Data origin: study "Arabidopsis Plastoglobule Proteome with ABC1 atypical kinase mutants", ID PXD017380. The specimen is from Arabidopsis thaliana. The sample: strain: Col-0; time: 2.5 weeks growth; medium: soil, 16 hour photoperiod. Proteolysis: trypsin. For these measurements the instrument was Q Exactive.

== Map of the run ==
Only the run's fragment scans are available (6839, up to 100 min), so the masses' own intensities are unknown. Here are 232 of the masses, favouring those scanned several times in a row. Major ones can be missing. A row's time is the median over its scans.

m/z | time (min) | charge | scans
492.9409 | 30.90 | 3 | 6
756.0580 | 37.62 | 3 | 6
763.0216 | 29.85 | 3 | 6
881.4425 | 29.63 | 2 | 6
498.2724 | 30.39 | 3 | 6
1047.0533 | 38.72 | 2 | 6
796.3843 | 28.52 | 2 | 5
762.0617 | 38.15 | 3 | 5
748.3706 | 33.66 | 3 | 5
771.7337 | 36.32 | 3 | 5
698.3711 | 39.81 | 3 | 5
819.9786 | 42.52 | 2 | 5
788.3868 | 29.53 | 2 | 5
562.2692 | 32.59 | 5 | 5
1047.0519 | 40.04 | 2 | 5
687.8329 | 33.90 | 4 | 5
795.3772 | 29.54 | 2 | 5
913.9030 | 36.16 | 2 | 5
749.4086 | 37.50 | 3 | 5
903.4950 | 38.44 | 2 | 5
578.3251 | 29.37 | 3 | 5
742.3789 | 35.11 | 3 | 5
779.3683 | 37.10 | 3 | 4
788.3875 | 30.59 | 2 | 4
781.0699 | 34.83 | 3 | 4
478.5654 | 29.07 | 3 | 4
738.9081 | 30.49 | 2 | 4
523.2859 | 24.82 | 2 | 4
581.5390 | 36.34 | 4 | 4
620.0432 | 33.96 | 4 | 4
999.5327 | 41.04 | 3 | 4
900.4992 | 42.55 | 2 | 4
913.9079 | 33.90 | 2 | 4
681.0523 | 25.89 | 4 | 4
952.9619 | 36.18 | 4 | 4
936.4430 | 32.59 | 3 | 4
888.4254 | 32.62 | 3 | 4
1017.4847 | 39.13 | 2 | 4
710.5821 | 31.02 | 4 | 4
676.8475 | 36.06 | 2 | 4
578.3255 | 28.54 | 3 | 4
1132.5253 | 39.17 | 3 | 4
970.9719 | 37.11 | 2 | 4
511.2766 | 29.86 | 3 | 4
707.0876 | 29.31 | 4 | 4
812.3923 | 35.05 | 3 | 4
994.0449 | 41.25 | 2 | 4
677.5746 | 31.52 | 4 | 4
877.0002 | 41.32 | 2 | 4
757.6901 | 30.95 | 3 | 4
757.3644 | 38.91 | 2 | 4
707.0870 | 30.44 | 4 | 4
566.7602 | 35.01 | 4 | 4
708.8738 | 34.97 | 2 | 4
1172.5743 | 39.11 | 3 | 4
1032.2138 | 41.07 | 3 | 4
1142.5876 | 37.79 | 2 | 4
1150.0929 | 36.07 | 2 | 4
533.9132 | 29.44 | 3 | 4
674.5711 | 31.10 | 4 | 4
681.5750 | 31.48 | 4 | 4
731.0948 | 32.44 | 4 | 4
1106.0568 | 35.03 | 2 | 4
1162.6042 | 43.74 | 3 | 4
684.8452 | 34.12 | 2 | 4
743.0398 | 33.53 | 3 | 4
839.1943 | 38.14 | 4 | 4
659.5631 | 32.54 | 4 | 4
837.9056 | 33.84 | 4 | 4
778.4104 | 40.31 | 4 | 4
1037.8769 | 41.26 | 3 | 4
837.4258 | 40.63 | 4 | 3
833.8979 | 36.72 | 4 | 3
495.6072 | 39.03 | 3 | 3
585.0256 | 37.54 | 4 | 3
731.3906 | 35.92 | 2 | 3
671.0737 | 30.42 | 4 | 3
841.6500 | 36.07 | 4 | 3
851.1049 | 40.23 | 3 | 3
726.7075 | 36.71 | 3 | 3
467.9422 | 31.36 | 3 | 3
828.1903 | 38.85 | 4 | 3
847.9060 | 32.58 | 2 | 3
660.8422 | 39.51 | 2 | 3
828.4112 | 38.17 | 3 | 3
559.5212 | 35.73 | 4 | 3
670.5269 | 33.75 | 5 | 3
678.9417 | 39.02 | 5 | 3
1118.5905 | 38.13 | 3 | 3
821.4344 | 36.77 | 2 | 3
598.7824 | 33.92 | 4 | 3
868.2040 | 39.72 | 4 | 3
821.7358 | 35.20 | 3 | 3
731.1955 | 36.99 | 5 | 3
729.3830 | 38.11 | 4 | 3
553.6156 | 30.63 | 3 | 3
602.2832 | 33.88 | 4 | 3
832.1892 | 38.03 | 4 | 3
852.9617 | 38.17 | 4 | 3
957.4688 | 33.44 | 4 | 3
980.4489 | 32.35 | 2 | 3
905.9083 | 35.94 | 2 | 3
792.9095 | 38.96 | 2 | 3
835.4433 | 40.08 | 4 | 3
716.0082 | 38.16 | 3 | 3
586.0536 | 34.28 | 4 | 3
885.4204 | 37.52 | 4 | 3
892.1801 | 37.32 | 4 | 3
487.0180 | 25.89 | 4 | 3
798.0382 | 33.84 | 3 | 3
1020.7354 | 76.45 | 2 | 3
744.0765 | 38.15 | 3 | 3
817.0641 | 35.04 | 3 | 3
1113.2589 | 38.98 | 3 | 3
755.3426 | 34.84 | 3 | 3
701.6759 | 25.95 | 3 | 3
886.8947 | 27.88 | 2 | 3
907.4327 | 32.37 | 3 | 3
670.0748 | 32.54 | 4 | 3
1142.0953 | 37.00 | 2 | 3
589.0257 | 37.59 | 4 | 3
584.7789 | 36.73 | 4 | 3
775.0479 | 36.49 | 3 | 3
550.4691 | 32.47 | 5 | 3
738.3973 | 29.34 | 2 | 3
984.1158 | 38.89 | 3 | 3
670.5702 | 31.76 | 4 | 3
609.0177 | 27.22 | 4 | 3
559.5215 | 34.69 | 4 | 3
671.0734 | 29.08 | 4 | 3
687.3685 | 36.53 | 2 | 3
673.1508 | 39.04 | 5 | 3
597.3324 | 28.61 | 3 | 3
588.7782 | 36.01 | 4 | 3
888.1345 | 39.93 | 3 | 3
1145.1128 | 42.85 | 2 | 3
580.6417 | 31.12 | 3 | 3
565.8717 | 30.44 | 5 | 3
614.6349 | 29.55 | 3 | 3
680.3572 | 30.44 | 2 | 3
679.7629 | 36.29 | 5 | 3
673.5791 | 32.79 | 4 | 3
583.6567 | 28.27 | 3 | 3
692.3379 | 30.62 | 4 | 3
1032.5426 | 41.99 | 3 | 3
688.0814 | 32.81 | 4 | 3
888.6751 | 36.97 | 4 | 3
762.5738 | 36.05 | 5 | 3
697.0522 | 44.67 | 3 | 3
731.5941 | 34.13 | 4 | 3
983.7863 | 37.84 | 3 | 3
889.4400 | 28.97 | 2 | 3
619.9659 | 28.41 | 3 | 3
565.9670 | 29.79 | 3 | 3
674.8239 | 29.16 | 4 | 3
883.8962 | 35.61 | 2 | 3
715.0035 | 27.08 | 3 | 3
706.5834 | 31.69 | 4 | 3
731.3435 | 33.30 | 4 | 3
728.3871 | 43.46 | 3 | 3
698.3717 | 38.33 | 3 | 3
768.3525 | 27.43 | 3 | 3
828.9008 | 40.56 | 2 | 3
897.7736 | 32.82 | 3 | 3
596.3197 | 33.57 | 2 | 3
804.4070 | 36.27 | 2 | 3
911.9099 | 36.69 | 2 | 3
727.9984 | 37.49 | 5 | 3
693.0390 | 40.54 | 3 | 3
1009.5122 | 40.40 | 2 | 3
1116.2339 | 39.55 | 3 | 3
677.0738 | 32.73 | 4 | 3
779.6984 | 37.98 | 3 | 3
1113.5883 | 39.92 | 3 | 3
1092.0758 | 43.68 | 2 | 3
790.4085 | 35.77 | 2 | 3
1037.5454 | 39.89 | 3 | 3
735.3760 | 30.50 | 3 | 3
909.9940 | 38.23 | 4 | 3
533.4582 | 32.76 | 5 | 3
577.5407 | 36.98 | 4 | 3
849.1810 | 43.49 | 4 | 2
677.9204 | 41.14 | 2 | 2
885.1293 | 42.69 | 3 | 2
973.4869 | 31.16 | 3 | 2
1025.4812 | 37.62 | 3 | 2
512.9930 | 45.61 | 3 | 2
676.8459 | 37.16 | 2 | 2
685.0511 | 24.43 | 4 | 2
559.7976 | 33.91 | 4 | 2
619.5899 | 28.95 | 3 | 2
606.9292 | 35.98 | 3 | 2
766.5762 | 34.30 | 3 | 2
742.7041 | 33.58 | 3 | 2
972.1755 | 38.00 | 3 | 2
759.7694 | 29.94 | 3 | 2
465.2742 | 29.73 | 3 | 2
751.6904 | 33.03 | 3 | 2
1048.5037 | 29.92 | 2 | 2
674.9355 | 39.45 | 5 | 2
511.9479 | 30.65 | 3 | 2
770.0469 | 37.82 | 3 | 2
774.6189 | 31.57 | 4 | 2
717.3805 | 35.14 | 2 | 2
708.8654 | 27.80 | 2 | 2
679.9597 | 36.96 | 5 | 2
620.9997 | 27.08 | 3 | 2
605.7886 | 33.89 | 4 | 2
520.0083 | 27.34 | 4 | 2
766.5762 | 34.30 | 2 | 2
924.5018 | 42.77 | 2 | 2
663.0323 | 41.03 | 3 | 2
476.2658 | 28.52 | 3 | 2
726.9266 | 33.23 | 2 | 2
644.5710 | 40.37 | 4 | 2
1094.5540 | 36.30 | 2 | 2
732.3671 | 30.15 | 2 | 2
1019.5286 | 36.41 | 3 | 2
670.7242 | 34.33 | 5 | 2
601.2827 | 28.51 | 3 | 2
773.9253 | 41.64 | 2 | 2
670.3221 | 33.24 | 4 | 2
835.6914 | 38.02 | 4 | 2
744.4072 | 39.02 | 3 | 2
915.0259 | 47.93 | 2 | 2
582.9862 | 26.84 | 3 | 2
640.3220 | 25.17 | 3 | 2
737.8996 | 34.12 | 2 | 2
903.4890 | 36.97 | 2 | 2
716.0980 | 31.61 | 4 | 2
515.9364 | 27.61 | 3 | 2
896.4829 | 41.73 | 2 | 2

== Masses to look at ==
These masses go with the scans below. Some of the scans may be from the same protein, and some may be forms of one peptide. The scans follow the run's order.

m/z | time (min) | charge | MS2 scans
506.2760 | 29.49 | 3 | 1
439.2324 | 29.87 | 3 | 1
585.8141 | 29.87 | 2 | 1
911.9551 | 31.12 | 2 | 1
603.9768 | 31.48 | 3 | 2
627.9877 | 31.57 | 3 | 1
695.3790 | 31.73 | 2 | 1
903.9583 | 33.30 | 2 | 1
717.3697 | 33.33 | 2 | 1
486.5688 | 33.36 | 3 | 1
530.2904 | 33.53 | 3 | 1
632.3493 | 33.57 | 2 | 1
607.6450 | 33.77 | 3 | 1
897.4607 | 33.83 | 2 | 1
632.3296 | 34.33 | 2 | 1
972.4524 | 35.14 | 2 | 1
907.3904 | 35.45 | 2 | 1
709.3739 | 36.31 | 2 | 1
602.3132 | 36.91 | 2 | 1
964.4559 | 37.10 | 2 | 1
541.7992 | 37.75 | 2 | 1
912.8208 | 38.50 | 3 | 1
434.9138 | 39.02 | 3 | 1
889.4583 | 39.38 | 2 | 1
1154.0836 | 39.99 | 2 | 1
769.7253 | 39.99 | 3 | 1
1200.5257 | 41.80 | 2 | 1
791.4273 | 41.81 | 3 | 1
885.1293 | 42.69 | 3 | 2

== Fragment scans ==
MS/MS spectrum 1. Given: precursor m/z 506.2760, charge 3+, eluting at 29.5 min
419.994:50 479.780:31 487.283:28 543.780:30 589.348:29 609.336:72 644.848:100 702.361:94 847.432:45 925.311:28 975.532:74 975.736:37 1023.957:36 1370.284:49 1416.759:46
Assigned peaks: 589.348 [y5+], 847.432 [y7+], 975.532 [y8+], 609.336 [y10++], 644.848 [y11++], 702.361 [y12++], 543.780 [y9-H2O++]
Best match: LDAIEKEELETVK
Match confidence: almost certain
Protein: Similarity to heat shock protein (Q9FND5)

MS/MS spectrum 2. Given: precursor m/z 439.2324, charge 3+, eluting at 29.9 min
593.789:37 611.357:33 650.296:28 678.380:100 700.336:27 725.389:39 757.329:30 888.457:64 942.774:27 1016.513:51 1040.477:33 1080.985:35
Assigned peaks: 611.357 [y5+], 725.389 [y6+], 888.457 [y7+], 1016.513 [y9+]
Best match: IWGAYNDHVLK
Match confidence: highly likely
Protein: Actin-interacting protein 1-2 (AIP1-2, Q9LV35)

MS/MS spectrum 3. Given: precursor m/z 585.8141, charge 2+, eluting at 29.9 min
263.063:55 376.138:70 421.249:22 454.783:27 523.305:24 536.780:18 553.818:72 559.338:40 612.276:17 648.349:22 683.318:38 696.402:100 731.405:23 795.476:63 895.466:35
Assigned peaks: 559.338 [y5+], 696.402 [y6+], 795.476 [y7+], 454.783 [y8++], 612.276 [b5+], 683.318 [b6+], 895.466 [b8+]
Best match: M[Oxidation]DLVHALVEK
Match confidence: almost certain
Protein: Probable carotenoid cleavage dioxygenase 4, chloroplastic (CCD4, O49675)

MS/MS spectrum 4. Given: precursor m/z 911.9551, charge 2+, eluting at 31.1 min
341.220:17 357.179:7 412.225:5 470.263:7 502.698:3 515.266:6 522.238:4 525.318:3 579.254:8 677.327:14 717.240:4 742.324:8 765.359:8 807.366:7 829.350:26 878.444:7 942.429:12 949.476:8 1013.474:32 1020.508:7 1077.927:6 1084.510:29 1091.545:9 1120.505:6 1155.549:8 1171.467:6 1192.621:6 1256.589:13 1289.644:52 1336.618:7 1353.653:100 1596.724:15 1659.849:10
Assigned peaks: 522.238 [y4+], 579.254 [y5+], 742.324 [y6+], 829.350 [y7+], 942.429 [y8+], 1013.474 [y9+], 1084.510 [y10+], 1155.549 [y11+], 1256.589 [y12+], 1353.653 [y13+], 677.327 [y13++], 1596.724 [y15+], 341.220 [b3+], 470.263 [b4+], 949.476 [y9-CH4SO+], 1020.508 [y10-CH4SO+], 1091.545 [y11-CH4SO+], 1289.644 [y13-CH4SO+], 1336.618 [y13-NH3+], 357.179 [INE internal]
Best match: IINEPTAAALSYGM[Oxidation]NNK
Match confidence: almost certain
Protein: Heat shock 70 kDa protein 9, mitochondrial (HSP70-9, Q8GUM2)

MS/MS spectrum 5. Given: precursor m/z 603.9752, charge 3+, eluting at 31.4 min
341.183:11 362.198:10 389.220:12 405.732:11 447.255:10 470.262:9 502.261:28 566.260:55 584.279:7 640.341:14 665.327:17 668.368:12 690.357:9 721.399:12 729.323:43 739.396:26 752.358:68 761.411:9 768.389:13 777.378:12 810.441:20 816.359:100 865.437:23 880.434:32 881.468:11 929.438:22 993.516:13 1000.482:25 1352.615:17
Assigned peaks: 362.198 [y3+], 566.260 [y5+], 729.323 [y6+], 816.359 [y7+], 929.438 [y8+], 1000.482 [y9+], 470.262 [b4+], 668.368 [b6+], 739.396 [b7+], 810.441 [b8+], 881.468 [b9+], 502.261 [y5-CH4SO+], 665.327 [y6-CH4SO+], 752.358 [y7-CH4SO+], 865.437 [y8-CH4SO+], 721.399 [b7-H2O+], 341.183 [PTAA internal]
Best match: IINEPTAAALSYGM[Oxidation]TNK
Match confidence: almost certain
Protein: Heat shock 70 kDa protein 10, mitochondrial (HSP70-10, Q9LDZ0)

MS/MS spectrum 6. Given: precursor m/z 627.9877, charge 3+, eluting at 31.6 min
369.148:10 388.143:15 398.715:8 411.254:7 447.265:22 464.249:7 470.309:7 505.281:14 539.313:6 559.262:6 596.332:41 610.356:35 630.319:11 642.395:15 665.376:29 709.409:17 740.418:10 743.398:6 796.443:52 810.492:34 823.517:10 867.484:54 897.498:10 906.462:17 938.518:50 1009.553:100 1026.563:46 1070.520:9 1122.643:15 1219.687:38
Assigned peaks: 411.254 [y3+], 539.313 [y4+], 596.332 [y5+], 709.409 [y6+], 796.443 [y7+], 867.484 [y8+], 938.518 [y9+], 1009.553 [y10+], 505.281 [y10++], 1122.643 [y11+], 1219.687 [y12+], 610.356 [y12++], 665.376 [y13-H2O++], 388.143 [b3-H2O+]
Best match: EFEEQPIAAASLGQVHR
Match confidence: almost certain
Protein: Protein ACTIVITY OF BC1 COMPLEX KINASE 7, chloroplastic (ABC1K7, B9DGY1)

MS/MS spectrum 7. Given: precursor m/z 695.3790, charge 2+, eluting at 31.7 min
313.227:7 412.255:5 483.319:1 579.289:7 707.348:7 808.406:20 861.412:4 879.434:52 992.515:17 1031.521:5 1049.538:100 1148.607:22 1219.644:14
Assigned peaks: 579.289 [y4+], 707.348 [y5+], 879.434 [y7+], 992.515 [y8+], 1049.538 [y9+], 1148.607 [y10+], 1219.644 [y11+], 1031.521 [y9-H2O+]
Best match: VAAVGIATQFQER
Match confidence: almost certain
Protein: Magnesium-chelatase subunit ChlD, chloroplastic (CHLD, Q9SJE1)

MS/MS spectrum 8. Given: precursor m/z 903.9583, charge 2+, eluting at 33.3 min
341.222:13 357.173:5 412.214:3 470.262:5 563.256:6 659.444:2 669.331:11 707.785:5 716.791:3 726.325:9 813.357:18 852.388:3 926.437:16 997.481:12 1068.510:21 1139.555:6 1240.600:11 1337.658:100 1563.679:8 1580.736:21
Against scan 4, the neutral mass is about 15.99 Da lighter. Shared peaks include that scan's b3+ and b4+. Shifted by that mass: that scan's y5+ to 563.256, y6+ to 726.325, y7+ to 813.357, y8+ to 926.437, y9+ to 997.481.
Assigned peaks: 563.256 [y5+], 726.325 [y6+], 813.357 [y7+], 926.437 [y8+], 997.481 [y9+], 1068.510 [y10+], 1139.555 [y11+], 1240.600 [y12+], 1337.658 [y13+], 669.331 [y13++], 1580.736 [y15+], 341.222 [b3+], 470.262 [b4+]
Best match: IINEPTAAALSYGMNNK
Match confidence: almost certain
Protein: Heat shock 70 kDa protein 9, mitochondrial (HSP70-9, Q8GUM2)

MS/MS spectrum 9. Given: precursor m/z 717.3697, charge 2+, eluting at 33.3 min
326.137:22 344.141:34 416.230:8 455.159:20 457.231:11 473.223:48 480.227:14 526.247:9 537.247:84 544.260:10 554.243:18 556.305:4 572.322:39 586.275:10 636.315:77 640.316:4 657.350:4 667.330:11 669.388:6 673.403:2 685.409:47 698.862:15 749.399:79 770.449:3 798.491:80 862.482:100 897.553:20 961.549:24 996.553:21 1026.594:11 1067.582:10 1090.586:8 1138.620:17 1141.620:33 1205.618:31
Assigned peaks: 480.227 [y4+], 537.247 [y5+], 636.315 [y6+], 749.399 [y7+], 862.482 [y8+], 961.549 [y9+], 1090.586 [y10+], 1205.618 [y11+], 344.141 [b3+], 897.553 [y9-CH4SO+], 1026.594 [y10-CH4SO+], 1141.620 [y11-CH4SO+], 326.137 [b3-H2O+], 554.243 [b5-H2O+], 667.330 [b6-H2O+], 457.231 [DEVL internal]
Best match: EVDEVLLVGGM[Oxidation]TR
Match confidence: almost certain
Protein: Heat shock 70 kDa protein 10, mitochondrial (HSP70-10, Q9LDZ0) (or a close relative)

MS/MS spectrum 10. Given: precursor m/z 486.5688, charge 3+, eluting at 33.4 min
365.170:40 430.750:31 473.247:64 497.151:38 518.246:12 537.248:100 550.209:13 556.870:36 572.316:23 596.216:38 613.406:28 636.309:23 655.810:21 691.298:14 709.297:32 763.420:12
Assigned peaks: 537.248 [y5+], 636.309 [y6+], 497.151 [b4+], 596.216 [b5+], 709.297 [b6+], 473.247 [y5-CH4SO+], 572.316 [y6-CH4SO+], 691.298 [b6-H2O+]
Best match: EVDEVLLVGGM[Oxidation]TR with an aluminium ion in place of three protons (+23.958 Da) (unlocalised)
Match confidence: about even
Protein: Heat shock 70 kDa protein 10, mitochondrial (HSP70-10, Q9LDZ0) (or a close relative), if the peptide is right

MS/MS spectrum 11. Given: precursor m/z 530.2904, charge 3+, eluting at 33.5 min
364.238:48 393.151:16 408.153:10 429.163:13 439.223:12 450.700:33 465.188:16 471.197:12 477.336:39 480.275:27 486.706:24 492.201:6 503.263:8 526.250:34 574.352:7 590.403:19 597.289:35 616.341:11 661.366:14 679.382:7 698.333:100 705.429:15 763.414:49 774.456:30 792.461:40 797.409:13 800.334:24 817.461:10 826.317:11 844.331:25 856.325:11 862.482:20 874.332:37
Assigned peaks: 439.223 [y3+], 526.250 [y4+], 597.289 [y5+], 698.333 [y6+], 797.409 [y7+], 364.238 [b3+], 590.403 [b5+], 705.429 [b6+], 792.461 [b7+], 774.456 [b7-H2O+]
Best match: LHILIDSVTASYEK
Match confidence: almost certain
Protein: Valyl-tRNA synthetase (AT9943_LOCUS19329, A0A7G2F850)

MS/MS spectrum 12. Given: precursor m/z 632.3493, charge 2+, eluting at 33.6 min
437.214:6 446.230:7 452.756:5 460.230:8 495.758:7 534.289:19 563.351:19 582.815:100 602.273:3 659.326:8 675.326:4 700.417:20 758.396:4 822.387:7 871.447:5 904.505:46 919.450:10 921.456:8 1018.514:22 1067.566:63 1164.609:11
Assigned peaks: 563.351 [y5+], 700.417 [y6+], 904.505 [y8+], 452.756 [y8++], 1067.566 [y9+], 534.289 [y9++], 1164.609 [y10+], 582.815 [y10++], 871.447 [b8+], 1018.514 [b9+], 602.273 [PYGFH internal]
Best match: VPYGFHGLFVK
Match confidence: almost certain
Protein: Probable carotenoid cleavage dioxygenase 4, chloroplastic (CCD4, O49675)

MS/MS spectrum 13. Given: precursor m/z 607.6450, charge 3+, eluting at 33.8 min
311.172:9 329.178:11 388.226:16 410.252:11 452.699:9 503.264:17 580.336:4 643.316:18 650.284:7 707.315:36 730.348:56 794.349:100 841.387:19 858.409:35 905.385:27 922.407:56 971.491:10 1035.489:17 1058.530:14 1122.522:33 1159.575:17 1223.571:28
Assigned peaks: 388.226 [y3+], 503.264 [y4+], 707.315 [y6+], 794.349 [y7+], 922.407 [y8+], 1035.489 [y9+], 1122.522 [y10+], 1223.571 [y11+], 329.178 [b4+], 643.316 [y6-CH4SO+], 730.348 [y7-CH4SO+], 858.409 [y8-CH4SO+], 905.385 [y8-NH3+], 452.699 [y8-H2O++], 971.491 [y9-CH4SO+], 1058.530 [y10-CH4SO+], 1159.575 [y11-CH4SO+], 311.172 [b4-H2O+]
Best match: GLASVGLTSLQSGM[Oxidation]DNVR
Match confidence: almost certain
Protein: Ferredoxin--nitrite reductase, chloroplastic (NIR1, Q39161)

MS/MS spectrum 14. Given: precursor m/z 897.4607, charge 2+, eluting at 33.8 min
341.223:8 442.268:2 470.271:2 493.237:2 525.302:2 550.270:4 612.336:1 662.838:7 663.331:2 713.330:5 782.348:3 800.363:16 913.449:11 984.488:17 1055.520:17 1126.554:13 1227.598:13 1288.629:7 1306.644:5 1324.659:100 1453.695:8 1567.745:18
Against scan 5, the neutral mass is about 16.00 Da lighter. Shifted by that mass: scan 5's y5+ to 550.270, y6+ to 713.330, y7+ to 800.363, y8+ to 913.449, y9+ to 984.488.
Assigned peaks: 493.237 [y4+], 550.270 [y5+], 713.330 [y6+], 800.363 [y7+], 913.449 [y8+], 984.488 [y9+], 1055.520 [y10+], 1126.554 [y11+], 1227.598 [y12+], 1324.659 [y13+], 662.838 [y13++], 1453.695 [y14+], 1567.745 [y15+], 341.223 [b3+], 782.348 [y7-H2O+], 1306.644 [y13-H2O+], 525.302 [PTAAAL internal]
Best match: IINEPTAAALSYGMTNK
Match confidence: almost certain
Protein: Heat shock 70 kDa protein 10, mitochondrial (HSP70-10, Q9LDZ0)

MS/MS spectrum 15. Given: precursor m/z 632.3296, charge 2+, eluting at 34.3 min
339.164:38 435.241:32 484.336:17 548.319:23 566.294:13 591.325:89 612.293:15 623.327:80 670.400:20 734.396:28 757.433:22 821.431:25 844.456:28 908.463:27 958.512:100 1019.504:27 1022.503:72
Assigned peaks: 435.241 [y3+], 548.319 [y4+], 734.396 [y5+], 821.431 [y6+], 908.463 [y7+], 1022.503 [y8+], 670.400 [y5-CH4SO+], 757.433 [y6-CH4SO+], 958.512 [y8-CH4SO+], 339.164 [b3-NH3+], 623.327 [prec-H2O++]
Best match: QLNSSWILM[Oxidation]R
Match confidence: almost certain
Protein: Aminopeptidase P2 (APP2, Q8RY11)

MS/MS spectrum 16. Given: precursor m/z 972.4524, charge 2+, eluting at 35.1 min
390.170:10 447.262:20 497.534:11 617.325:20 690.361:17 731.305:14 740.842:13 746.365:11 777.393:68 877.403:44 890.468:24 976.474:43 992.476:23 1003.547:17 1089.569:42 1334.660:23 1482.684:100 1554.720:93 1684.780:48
Assigned peaks: 617.325 [y5+], 746.365 [y6+], 877.403 [y7+], 976.474 [y8+], 1089.569 [y9+], 1334.660 [y11+], 1554.720 [y13+], 390.170 [b3+]
Best match: LM[Oxidation]EYGNMLVMEQENVK
Match confidence: highly likely
Protein: Ribulose bisphosphate carboxylase/oxygenase activase, chloroplastic (RCA, P10896)

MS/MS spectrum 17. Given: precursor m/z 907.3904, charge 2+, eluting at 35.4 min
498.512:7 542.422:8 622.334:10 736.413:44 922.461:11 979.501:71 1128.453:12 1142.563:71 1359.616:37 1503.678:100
Assigned peaks: 736.413 [y6+], 979.501 [y9+], 1142.563 [y10+], 1359.616 [y12+], 1503.678 [y14+], 622.334 [y5-NH3+]
Best match: M[Oxidation]YGSGC[Carbamidomethyl]YGGEPFFVAR
Match confidence: highly likely
Protein: Probable carotenoid cleavage dioxygenase 4, chloroplastic (CCD4, O49675)

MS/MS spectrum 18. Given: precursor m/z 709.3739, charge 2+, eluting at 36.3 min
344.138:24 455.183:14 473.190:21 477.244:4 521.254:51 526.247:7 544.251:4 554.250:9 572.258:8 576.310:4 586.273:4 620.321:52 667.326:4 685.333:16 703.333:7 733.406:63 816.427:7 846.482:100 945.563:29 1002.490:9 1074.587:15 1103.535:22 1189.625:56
Relative to scan 9, this peptide measures about 15.99 Da lighter. Shifted by that mass: that scan's y5+ to 521.254, y6+ to 620.321, y7+ to 733.406, y8+ to 846.482, y9+ to 945.563.
Assigned peaks: 521.254 [y5+], 620.321 [y6+], 733.406 [y7+], 846.482 [y8+], 945.563 [y9+], 1074.587 [y10+], 1189.625 [y11+], 473.190 [b4+], 572.258 [b5+], 685.333 [b6+], 455.183 [b4-H2O+], 554.250 [b5-H2O+], 667.326 [b6-H2O+]
Best match: EVDEVLLVGGMTR
Match confidence: almost certain
Protein: Heat shock 70 kDa protein 10, mitochondrial (HSP70-10, Q9LDZ0) (or a close relative)

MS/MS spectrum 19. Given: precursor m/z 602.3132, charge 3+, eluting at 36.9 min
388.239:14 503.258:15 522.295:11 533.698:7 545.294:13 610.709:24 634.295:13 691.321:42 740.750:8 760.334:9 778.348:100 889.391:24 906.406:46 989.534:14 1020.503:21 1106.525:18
Compared with scan 13, this peptide measures about 16.00 Da lighter. Recurring here: scan 13's y4+. Shifted by that mass: that scan's y6+ to 691.321, y7+ to 778.348, y8+ to 906.406, y10+ to 1106.525.
Assigned peaks: 503.258 [y4+], 634.295 [y5+], 691.321 [y6+], 778.348 [y7+], 906.406 [y8+], 1106.525 [y10+], 760.334 [y7-H2O+], 889.391 [y8-NH3+]
Best match: GLASVGLTSLQSGMDNVR
Match confidence: highly likely
Protein: Ferredoxin--nitrite reductase, chloroplastic (NIR1, Q39161)

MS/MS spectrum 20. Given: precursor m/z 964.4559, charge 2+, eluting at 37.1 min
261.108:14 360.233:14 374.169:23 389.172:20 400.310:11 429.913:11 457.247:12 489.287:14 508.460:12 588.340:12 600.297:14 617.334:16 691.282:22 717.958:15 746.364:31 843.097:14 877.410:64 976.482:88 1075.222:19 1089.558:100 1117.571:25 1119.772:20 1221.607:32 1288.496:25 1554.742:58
Relative to scan 16, this peptide measures about 15.99 Da lighter. Recurring here: scan 16's y5+, y6+, y7+, y8+, y9+ and y13+. Moved by the same mass: scan 16's b3+ to 374.169.
Assigned peaks: 617.334 [y5+], 746.364 [y6+], 877.410 [y7+], 976.482 [y8+], 1089.558 [y9+], 1554.742 [y13+], 374.169 [b3+], 600.297 [y5-NH3+], 691.282 [b6-NH3+]
Best match: LMEYGNMLVMEQENVK
Match confidence: highly likely
Protein: Ribulose bisphosphate carboxylase/oxygenase activase, chloroplastic (RCA, P10896)

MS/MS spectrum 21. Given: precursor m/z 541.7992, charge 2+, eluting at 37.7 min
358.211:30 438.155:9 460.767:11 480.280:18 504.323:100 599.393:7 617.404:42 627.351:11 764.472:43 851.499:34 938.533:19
Assigned peaks: 504.323 [y4+], 617.404 [y5+], 764.472 [y6+], 851.499 [y7+], 938.533 [y8+], 460.767 [y8-H2O++], 358.211 [FLP internal]
Best match: GSSSFLPFIK
Match confidence: almost certain
Protein: Prolyl endopeptidase (At1g76140, F4I2A0)

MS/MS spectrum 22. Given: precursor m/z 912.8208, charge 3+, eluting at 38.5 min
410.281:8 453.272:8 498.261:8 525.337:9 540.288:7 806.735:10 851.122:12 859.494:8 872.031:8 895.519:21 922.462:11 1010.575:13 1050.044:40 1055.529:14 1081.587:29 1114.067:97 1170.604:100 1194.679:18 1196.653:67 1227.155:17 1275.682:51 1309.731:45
Assigned peaks: 525.337 [y5+], 1010.575 [y9+], 1196.653 [y10+], 1309.731 [y11+], 1114.067 [y19++], 1170.604 [y20++], 1227.155 [y21++], 1275.682 [y22++], 453.272 [PLLE internal]
Best match: VSPLLEGSTTQQWLWNNTRPLAKP
Match confidence: highly likely
Protein: Aminopeptidase P2 (APP2, Q8RY11)

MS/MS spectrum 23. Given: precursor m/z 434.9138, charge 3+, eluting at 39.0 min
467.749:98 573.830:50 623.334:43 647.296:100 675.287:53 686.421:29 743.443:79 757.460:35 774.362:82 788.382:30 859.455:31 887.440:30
Assigned peaks: 623.334 [y5+], 467.749 [y8++], 573.830 [y10++]
Best match: GVVLPDVPEILK + an aluminium ion in place of three protons (+23.958 Da) (site open)
Match confidence: about even
Protein: Ferredoxin--nitrite reductase, chloroplastic (NIR1, Q39161), if the peptide is right

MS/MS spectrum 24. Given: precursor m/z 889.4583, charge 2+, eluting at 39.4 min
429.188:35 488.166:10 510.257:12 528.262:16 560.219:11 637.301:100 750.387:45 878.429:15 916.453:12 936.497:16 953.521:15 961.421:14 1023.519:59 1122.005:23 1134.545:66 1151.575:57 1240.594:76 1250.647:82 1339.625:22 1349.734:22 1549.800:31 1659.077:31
Assigned peaks: 637.301 [y5+], 750.387 [y6+], 936.497 [y8+], 1023.519 [y9+], 1151.575 [y10+], 1250.647 [y11+], 1349.734 [y12+], 1549.800 [y14+], 528.262 [b5+], 1134.545 [y10-NH3+], 510.257 [b5-H2O+]
Best match: EVAEVVQSSVLPDMFK
Match confidence: almost certain
Protein: Aconitate hydratase 1 (ACO1, Q42560)

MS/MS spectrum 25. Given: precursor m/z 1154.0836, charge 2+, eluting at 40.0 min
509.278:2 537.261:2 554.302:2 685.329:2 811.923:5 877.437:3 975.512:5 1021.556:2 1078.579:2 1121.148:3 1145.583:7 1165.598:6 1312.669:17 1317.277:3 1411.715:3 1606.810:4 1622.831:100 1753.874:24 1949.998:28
Assigned peaks: 1021.556 [y10+], 1078.579 [y11+], 1165.598 [y12+], 1312.669 [y13+], 1411.715 [y14+], 1622.831 [y16+], 811.923 [y16++], 1753.874 [y17+], 877.437 [y17++], 1949.998 [y19+], 975.512 [y19++], 554.302 [b6+], 685.329 [b7+], 537.261 [b6-NH3+], 1145.583 [prec-NH3++]
Best match: QTGAPVMPNVFSGFNGVTASVAR
Match confidence: highly likely
Protein: Probable carotenoid cleavage dioxygenase 4, chloroplastic (CCD4, O49675)

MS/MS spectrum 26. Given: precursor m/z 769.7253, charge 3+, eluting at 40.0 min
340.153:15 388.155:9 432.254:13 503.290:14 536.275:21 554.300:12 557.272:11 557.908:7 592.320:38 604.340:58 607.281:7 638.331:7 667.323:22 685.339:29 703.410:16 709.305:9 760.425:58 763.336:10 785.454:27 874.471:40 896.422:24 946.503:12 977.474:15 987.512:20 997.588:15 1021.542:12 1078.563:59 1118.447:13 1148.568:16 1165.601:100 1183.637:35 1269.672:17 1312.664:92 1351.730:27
Same neutral mass as scan 25, at another charge and at about the same time. Shared peaks include scan 25's b6+, b7+, y10+, y11+, y12+ and y13+.
Assigned peaks: 432.254 [y4+], 503.290 [y5+], 604.340 [y6+], 703.410 [y7+], 760.425 [y8+], 874.471 [y9+], 1021.542 [y10+], 1078.563 [y11+], 1165.601 [y12+], 1312.664 [y13+], 554.300 [b6+], 685.339 [b7+], 896.422 [b9+], 1148.568 [y12-NH3+], 536.275 [b6-H2O+], 667.323 [b7-H2O+], 977.474 [b10-H2O+], 638.331 [PVMPNV internal]
Best match: QTGAPVMPNVFSGFNGVTASVAR
Match confidence: almost certain
Protein: Probable carotenoid cleavage dioxygenase 4, chloroplastic (CCD4, O49675)

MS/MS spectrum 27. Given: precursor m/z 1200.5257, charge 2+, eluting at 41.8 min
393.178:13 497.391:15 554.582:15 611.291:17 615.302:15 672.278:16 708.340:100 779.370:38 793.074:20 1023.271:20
Assigned peaks: 393.178 [y3+], 611.291 [y5+], 708.340 [y6+], 779.370 [y7+]
Best match: QYNLDNMM[Oxidation]DGFYIAPAFMDK
Match confidence: less likely
Other contenders: QYNLDNM[Oxidation]MDGFYIAPAFMDK (less likely)
The site of the modification is ambiguous.
Protein: Ribulose bisphosphate carboxylase/oxygenase activase, chloroplastic (RCA, P10896), if the peptide is right

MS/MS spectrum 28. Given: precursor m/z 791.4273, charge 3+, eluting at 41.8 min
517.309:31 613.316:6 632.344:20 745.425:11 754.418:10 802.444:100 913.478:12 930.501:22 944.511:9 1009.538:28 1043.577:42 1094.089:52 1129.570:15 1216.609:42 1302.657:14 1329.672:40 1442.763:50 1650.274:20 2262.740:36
Assigned peaks: 517.309 [y5+], 632.344 [y6+], 745.425 [y7+], 802.444 [y8+], 930.501 [y9+], 1043.577 [y10+], 944.511 [y17++], 1094.089 [y20++], 754.418 [b7+], 1129.570 [b10+], 1216.609 [b11+], 1329.672 [b12+], 1442.763 [b13+], 913.478 [y9-NH3+]
Best match: NAGIELRPYDSILQGIDSLAAR
Match confidence: almost certain
Protein: Aminopeptidase P2 (APP2, Q8RY11)

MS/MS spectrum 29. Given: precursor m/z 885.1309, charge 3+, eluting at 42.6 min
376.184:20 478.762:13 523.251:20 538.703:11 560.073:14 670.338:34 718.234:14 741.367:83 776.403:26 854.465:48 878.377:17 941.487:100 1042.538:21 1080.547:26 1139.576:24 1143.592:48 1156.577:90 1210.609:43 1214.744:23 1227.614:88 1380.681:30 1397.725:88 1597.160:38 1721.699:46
Assigned peaks: 670.338 [y5+], 741.367 [y6+], 854.465 [y7+], 941.487 [y8+], 1042.538 [y9+], 1156.577 [y10+], 1227.614 [y11+], 1397.725 [y13+], 776.403 [b7+], 1143.592 [b11+], 1139.576 [y10-NH3+], 1210.609 [y11-NH3+], 1380.681 [y13-NH3+]
Best match: VLTGQYNPVNGIGLANTSLAFFSNR
Match confidence: highly likely
Protein: Probable carotenoid cleavage dioxygenase 4, chloroplastic (CCD4, O49675)

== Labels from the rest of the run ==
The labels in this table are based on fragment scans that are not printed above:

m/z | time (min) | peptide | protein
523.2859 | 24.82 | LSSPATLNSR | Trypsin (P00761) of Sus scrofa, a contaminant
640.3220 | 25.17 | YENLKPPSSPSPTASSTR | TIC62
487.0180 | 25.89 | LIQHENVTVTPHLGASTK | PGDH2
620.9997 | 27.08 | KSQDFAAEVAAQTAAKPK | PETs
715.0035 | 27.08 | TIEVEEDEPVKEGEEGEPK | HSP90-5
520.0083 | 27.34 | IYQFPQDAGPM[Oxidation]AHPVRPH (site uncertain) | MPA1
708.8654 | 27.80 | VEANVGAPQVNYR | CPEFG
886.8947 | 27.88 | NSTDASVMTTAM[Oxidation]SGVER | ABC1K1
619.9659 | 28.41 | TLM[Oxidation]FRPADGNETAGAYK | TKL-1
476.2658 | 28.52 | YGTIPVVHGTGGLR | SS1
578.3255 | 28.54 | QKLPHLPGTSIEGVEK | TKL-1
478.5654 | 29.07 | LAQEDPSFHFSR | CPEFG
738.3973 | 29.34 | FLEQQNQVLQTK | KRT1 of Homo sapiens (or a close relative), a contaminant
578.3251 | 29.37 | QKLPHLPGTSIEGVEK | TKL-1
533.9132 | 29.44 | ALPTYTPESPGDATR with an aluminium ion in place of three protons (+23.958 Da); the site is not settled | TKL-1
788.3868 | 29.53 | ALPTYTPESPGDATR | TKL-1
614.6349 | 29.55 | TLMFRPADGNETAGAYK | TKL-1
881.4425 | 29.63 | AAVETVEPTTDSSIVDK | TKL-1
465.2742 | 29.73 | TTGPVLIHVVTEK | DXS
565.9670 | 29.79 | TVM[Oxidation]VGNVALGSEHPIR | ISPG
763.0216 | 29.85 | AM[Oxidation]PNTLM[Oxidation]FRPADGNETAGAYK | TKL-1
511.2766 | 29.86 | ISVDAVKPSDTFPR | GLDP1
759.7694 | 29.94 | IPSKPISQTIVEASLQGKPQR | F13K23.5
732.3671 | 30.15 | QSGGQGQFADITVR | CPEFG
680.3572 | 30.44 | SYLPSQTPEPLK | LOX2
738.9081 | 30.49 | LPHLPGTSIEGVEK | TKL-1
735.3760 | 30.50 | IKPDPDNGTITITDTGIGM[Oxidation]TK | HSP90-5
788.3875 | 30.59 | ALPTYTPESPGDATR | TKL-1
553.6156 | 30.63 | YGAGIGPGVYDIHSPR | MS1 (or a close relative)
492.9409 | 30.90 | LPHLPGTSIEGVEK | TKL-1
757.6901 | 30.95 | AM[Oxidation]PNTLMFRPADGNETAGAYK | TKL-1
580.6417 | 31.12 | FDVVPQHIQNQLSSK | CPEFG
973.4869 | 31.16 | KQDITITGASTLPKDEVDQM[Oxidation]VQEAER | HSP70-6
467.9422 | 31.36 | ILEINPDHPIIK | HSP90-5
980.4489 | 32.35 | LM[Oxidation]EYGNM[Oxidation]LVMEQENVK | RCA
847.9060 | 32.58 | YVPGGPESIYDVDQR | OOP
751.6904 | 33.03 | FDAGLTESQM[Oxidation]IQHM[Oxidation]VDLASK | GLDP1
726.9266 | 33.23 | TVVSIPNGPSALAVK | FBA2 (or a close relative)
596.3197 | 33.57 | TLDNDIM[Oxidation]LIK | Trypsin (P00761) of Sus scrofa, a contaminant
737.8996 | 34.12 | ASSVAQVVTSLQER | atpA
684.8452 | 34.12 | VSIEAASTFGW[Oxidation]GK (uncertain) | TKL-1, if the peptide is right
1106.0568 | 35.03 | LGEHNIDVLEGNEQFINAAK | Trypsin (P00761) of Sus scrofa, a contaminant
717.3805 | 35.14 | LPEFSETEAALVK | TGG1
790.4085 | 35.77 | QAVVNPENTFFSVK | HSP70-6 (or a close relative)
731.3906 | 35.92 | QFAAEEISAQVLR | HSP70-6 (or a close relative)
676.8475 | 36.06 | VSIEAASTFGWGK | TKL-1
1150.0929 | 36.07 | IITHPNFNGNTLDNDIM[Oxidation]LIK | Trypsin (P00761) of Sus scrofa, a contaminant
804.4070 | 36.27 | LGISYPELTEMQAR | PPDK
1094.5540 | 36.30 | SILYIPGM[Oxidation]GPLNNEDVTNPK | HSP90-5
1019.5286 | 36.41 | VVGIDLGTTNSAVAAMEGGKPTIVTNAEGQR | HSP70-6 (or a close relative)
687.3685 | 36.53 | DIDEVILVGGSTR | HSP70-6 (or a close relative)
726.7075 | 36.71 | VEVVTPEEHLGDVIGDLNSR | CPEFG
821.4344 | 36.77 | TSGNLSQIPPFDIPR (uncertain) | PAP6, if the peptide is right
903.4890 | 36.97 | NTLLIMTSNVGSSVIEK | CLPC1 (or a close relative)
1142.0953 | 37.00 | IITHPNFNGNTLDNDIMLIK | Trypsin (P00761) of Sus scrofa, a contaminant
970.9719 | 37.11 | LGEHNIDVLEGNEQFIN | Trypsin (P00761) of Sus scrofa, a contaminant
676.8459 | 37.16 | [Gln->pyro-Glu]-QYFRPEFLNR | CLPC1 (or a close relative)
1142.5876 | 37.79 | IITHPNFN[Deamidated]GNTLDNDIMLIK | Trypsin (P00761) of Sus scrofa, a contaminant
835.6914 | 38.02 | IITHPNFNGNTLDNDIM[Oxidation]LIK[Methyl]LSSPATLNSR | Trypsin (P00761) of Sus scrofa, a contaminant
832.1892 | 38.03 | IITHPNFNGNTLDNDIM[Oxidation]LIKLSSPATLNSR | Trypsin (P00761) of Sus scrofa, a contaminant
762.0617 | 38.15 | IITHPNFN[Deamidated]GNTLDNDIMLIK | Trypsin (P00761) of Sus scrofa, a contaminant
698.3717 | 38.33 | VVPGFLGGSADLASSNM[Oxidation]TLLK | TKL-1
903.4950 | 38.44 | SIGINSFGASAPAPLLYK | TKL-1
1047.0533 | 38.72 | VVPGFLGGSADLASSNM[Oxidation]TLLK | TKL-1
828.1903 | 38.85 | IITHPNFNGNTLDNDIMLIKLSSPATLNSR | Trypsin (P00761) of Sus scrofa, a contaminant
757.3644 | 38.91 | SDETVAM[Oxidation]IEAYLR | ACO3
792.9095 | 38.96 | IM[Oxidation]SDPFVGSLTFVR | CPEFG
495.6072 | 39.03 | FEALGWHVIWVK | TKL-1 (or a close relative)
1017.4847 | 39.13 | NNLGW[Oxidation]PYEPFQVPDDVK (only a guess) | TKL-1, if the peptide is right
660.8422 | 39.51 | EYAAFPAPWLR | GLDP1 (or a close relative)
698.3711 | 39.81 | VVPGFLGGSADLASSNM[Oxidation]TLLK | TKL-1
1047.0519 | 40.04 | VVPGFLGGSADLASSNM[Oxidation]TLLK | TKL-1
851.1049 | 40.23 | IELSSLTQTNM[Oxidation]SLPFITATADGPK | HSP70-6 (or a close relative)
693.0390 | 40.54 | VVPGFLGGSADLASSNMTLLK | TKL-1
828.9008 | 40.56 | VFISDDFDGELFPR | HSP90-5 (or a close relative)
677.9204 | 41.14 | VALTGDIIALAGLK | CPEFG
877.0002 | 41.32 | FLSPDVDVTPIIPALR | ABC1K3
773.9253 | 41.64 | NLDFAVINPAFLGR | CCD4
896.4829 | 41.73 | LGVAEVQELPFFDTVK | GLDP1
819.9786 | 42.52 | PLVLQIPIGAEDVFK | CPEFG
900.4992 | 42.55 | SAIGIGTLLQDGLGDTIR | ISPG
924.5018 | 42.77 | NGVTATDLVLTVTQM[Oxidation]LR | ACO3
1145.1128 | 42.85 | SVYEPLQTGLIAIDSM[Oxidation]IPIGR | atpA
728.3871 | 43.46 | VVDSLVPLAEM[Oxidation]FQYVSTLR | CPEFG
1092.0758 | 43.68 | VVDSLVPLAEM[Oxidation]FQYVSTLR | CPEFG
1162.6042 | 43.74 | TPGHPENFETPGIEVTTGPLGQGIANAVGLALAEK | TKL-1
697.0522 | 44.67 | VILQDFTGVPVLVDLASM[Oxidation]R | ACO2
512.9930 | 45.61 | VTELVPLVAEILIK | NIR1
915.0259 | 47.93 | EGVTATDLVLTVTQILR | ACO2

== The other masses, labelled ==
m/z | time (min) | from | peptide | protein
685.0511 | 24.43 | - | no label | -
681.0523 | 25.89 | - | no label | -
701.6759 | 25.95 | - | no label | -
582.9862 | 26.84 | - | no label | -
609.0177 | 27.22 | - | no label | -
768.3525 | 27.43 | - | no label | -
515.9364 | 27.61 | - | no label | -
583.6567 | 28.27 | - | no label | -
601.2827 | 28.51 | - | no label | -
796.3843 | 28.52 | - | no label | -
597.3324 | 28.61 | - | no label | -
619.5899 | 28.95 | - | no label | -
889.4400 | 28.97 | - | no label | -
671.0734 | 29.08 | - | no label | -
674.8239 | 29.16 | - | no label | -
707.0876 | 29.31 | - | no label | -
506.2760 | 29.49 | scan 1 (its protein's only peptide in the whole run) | LDAIEKEELETVK | Similarity to heat shock protein (Q9FND5) (rests on one peptide)
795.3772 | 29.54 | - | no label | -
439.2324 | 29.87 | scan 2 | IWGAYNDHVLK | AIP1-2
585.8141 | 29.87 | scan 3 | M[Oxidation]DLVHALVEK | CCD4
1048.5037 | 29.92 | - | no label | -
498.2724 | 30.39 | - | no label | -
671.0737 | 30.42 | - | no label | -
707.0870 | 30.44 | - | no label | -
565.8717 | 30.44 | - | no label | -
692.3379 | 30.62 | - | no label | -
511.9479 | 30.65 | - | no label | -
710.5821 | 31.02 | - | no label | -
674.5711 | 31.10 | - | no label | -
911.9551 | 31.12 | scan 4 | IINEPTAAALSYGM[Oxidation]NNK | HSP70-9
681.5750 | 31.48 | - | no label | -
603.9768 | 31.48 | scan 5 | IINEPTAAALSYGM[Oxidation]TNK | HSP70-10
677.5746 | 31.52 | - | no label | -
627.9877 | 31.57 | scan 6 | EFEEQPIAAASLGQVHR | ABC1K7
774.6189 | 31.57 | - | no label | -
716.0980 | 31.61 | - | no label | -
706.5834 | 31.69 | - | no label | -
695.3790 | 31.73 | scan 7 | VAAVGIATQFQER | CHLD
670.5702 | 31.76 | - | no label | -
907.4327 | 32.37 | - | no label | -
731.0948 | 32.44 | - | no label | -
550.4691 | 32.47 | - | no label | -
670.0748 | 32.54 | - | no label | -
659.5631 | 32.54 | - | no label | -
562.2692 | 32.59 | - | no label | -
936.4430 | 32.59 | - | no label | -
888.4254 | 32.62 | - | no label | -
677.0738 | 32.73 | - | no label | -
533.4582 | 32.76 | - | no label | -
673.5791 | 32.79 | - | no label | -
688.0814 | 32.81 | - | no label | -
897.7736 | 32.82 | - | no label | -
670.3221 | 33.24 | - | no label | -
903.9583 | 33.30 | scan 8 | IINEPTAAALSYGMNNK | HSP70-9
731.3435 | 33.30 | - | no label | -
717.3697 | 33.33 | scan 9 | EVDEVLLVGGM[Oxidation]TR | HSP70-10 (or a close relative)
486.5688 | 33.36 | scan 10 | EVDEVLLVGGM[Oxidation]TR and an aluminium ion in place of three protons (+23.958 Da), position not fixed by the fragments (only a guess) | HSP70-10 (or a close relative), if the peptide is right
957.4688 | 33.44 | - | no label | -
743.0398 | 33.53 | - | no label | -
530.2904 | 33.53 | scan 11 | LHILIDSVTASYEK | Valyl-tRNA synthetase (A0A7G2F850)
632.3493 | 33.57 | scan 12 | VPYGFHGLFVK | CCD4
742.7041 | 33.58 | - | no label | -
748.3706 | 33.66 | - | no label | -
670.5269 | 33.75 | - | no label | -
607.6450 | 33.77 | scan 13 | GLASVGLTSLQSGM[Oxidation]DNVR | NIR1
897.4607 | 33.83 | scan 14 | IINEPTAAALSYGMTNK | HSP70-10
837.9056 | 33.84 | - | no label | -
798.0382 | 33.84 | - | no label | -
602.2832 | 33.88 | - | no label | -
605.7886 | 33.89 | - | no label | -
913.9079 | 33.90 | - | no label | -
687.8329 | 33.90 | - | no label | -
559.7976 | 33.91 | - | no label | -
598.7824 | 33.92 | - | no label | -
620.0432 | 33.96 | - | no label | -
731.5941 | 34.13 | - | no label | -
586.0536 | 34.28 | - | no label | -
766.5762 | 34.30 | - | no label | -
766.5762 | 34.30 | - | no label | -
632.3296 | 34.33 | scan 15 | QLNSSWILM[Oxidation]R | APP2
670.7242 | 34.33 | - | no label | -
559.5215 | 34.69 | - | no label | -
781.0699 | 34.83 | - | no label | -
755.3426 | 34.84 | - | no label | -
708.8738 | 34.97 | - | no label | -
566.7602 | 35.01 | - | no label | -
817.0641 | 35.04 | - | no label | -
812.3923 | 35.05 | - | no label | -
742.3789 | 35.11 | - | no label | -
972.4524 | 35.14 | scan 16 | LM[Oxidation]EYGNMLVMEQENVK | RCA
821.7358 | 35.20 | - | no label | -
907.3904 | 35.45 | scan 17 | M[Oxidation]YGSGC[Carbamidomethyl]YGGEPFFVAR | CCD4
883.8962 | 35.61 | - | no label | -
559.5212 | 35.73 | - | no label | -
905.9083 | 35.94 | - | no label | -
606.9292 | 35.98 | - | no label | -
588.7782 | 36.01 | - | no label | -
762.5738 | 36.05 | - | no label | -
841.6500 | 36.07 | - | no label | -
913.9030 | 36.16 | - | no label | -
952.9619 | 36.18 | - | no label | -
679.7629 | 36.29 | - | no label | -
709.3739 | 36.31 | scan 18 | EVDEVLLVGGMTR | HSP70-10 (or a close relative)
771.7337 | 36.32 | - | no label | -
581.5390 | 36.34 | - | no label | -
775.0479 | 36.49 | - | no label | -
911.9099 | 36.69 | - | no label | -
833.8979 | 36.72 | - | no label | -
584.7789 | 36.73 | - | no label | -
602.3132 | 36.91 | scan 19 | GLASVGLTSLQSGMDNVR | NIR1
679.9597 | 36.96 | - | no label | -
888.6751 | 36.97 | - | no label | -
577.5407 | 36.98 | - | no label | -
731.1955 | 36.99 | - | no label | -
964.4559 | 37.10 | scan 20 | LMEYGNMLVMEQENVK | RCA
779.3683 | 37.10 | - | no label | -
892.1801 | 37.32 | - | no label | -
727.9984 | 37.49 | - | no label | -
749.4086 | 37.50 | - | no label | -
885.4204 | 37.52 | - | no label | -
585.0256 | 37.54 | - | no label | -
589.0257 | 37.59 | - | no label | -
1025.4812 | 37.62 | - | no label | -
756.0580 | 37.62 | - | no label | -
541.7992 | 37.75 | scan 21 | GSSSFLPFIK | Prolyl endopeptidase (F4I2A0)
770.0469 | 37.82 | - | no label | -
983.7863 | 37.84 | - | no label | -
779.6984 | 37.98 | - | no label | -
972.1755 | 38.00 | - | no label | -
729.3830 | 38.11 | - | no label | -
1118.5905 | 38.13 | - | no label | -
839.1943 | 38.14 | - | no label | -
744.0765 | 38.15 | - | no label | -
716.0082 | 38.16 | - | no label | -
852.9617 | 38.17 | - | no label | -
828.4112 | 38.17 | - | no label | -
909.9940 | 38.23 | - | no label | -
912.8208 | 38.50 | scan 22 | VSPLLEGSTTQQWLWNNTRPLAKP | APP2
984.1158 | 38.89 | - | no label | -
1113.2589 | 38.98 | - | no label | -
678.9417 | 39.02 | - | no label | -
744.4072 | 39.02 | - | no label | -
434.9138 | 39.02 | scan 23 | GVVLPDVPEILK, carrying an aluminium ion in place of three protons (+23.958 Da) at an undetermined site (only a guess) | NIR1, if the peptide is right
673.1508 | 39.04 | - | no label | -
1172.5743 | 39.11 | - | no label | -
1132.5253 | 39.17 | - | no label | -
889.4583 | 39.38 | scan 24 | EVAEVVQSSVLPDMFK | ACO1
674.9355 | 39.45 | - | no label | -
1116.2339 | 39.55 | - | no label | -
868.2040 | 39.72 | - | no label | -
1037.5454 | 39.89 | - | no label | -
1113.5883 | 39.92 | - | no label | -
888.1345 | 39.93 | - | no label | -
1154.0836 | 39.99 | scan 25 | QTGAPVMPNVFSGFNGVTASVAR | CCD4
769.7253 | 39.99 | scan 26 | QTGAPVMPNVFSGFNGVTASVAR | CCD4
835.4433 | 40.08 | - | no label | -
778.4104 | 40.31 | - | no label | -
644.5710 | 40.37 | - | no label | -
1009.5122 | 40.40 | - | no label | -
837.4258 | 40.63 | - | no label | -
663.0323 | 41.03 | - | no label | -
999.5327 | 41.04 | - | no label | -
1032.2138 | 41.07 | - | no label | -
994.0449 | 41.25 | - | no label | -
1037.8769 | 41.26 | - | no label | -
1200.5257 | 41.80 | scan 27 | QYNLDNMM[Oxidation]DGFYIAPAFMDK (only a guess) | RCA, if the peptide is right
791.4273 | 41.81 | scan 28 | NAGIELRPYDSILQGIDSLAAR | APP2
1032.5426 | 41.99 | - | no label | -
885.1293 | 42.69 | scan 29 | VLTGQYNPVNGIGLANTSLAFFSNR | CCD4
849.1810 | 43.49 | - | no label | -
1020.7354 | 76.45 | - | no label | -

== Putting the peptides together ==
- Scans 3, 12, 17, 25, 26 and 29: 5 peptides of Probable carotenoid cleavage dioxygenase 4, chloroplastic (CCD4, O49675). These scans cover residues 193-215, 223-247, 434-443, 513-528 and 578-588 of its 595 residues.
- Scans 5, 9, 14 and 18: 2 peptides of Heat shock 70 kDa protein 10, mitochondrial (HSP70-10, Q9LDZ0). These scans cover residues 223-239 and 382-394 of its 682 residues. 1 of the peptides could also come from a close relative. Scan 10 may belong here too.
- Scans 15, 22 and 28: 3 peptides of Aminopeptidase P2 (APP2, Q8RY11). These scans cover residues 155-164, 324-345 and 687-710 of its 710 residues.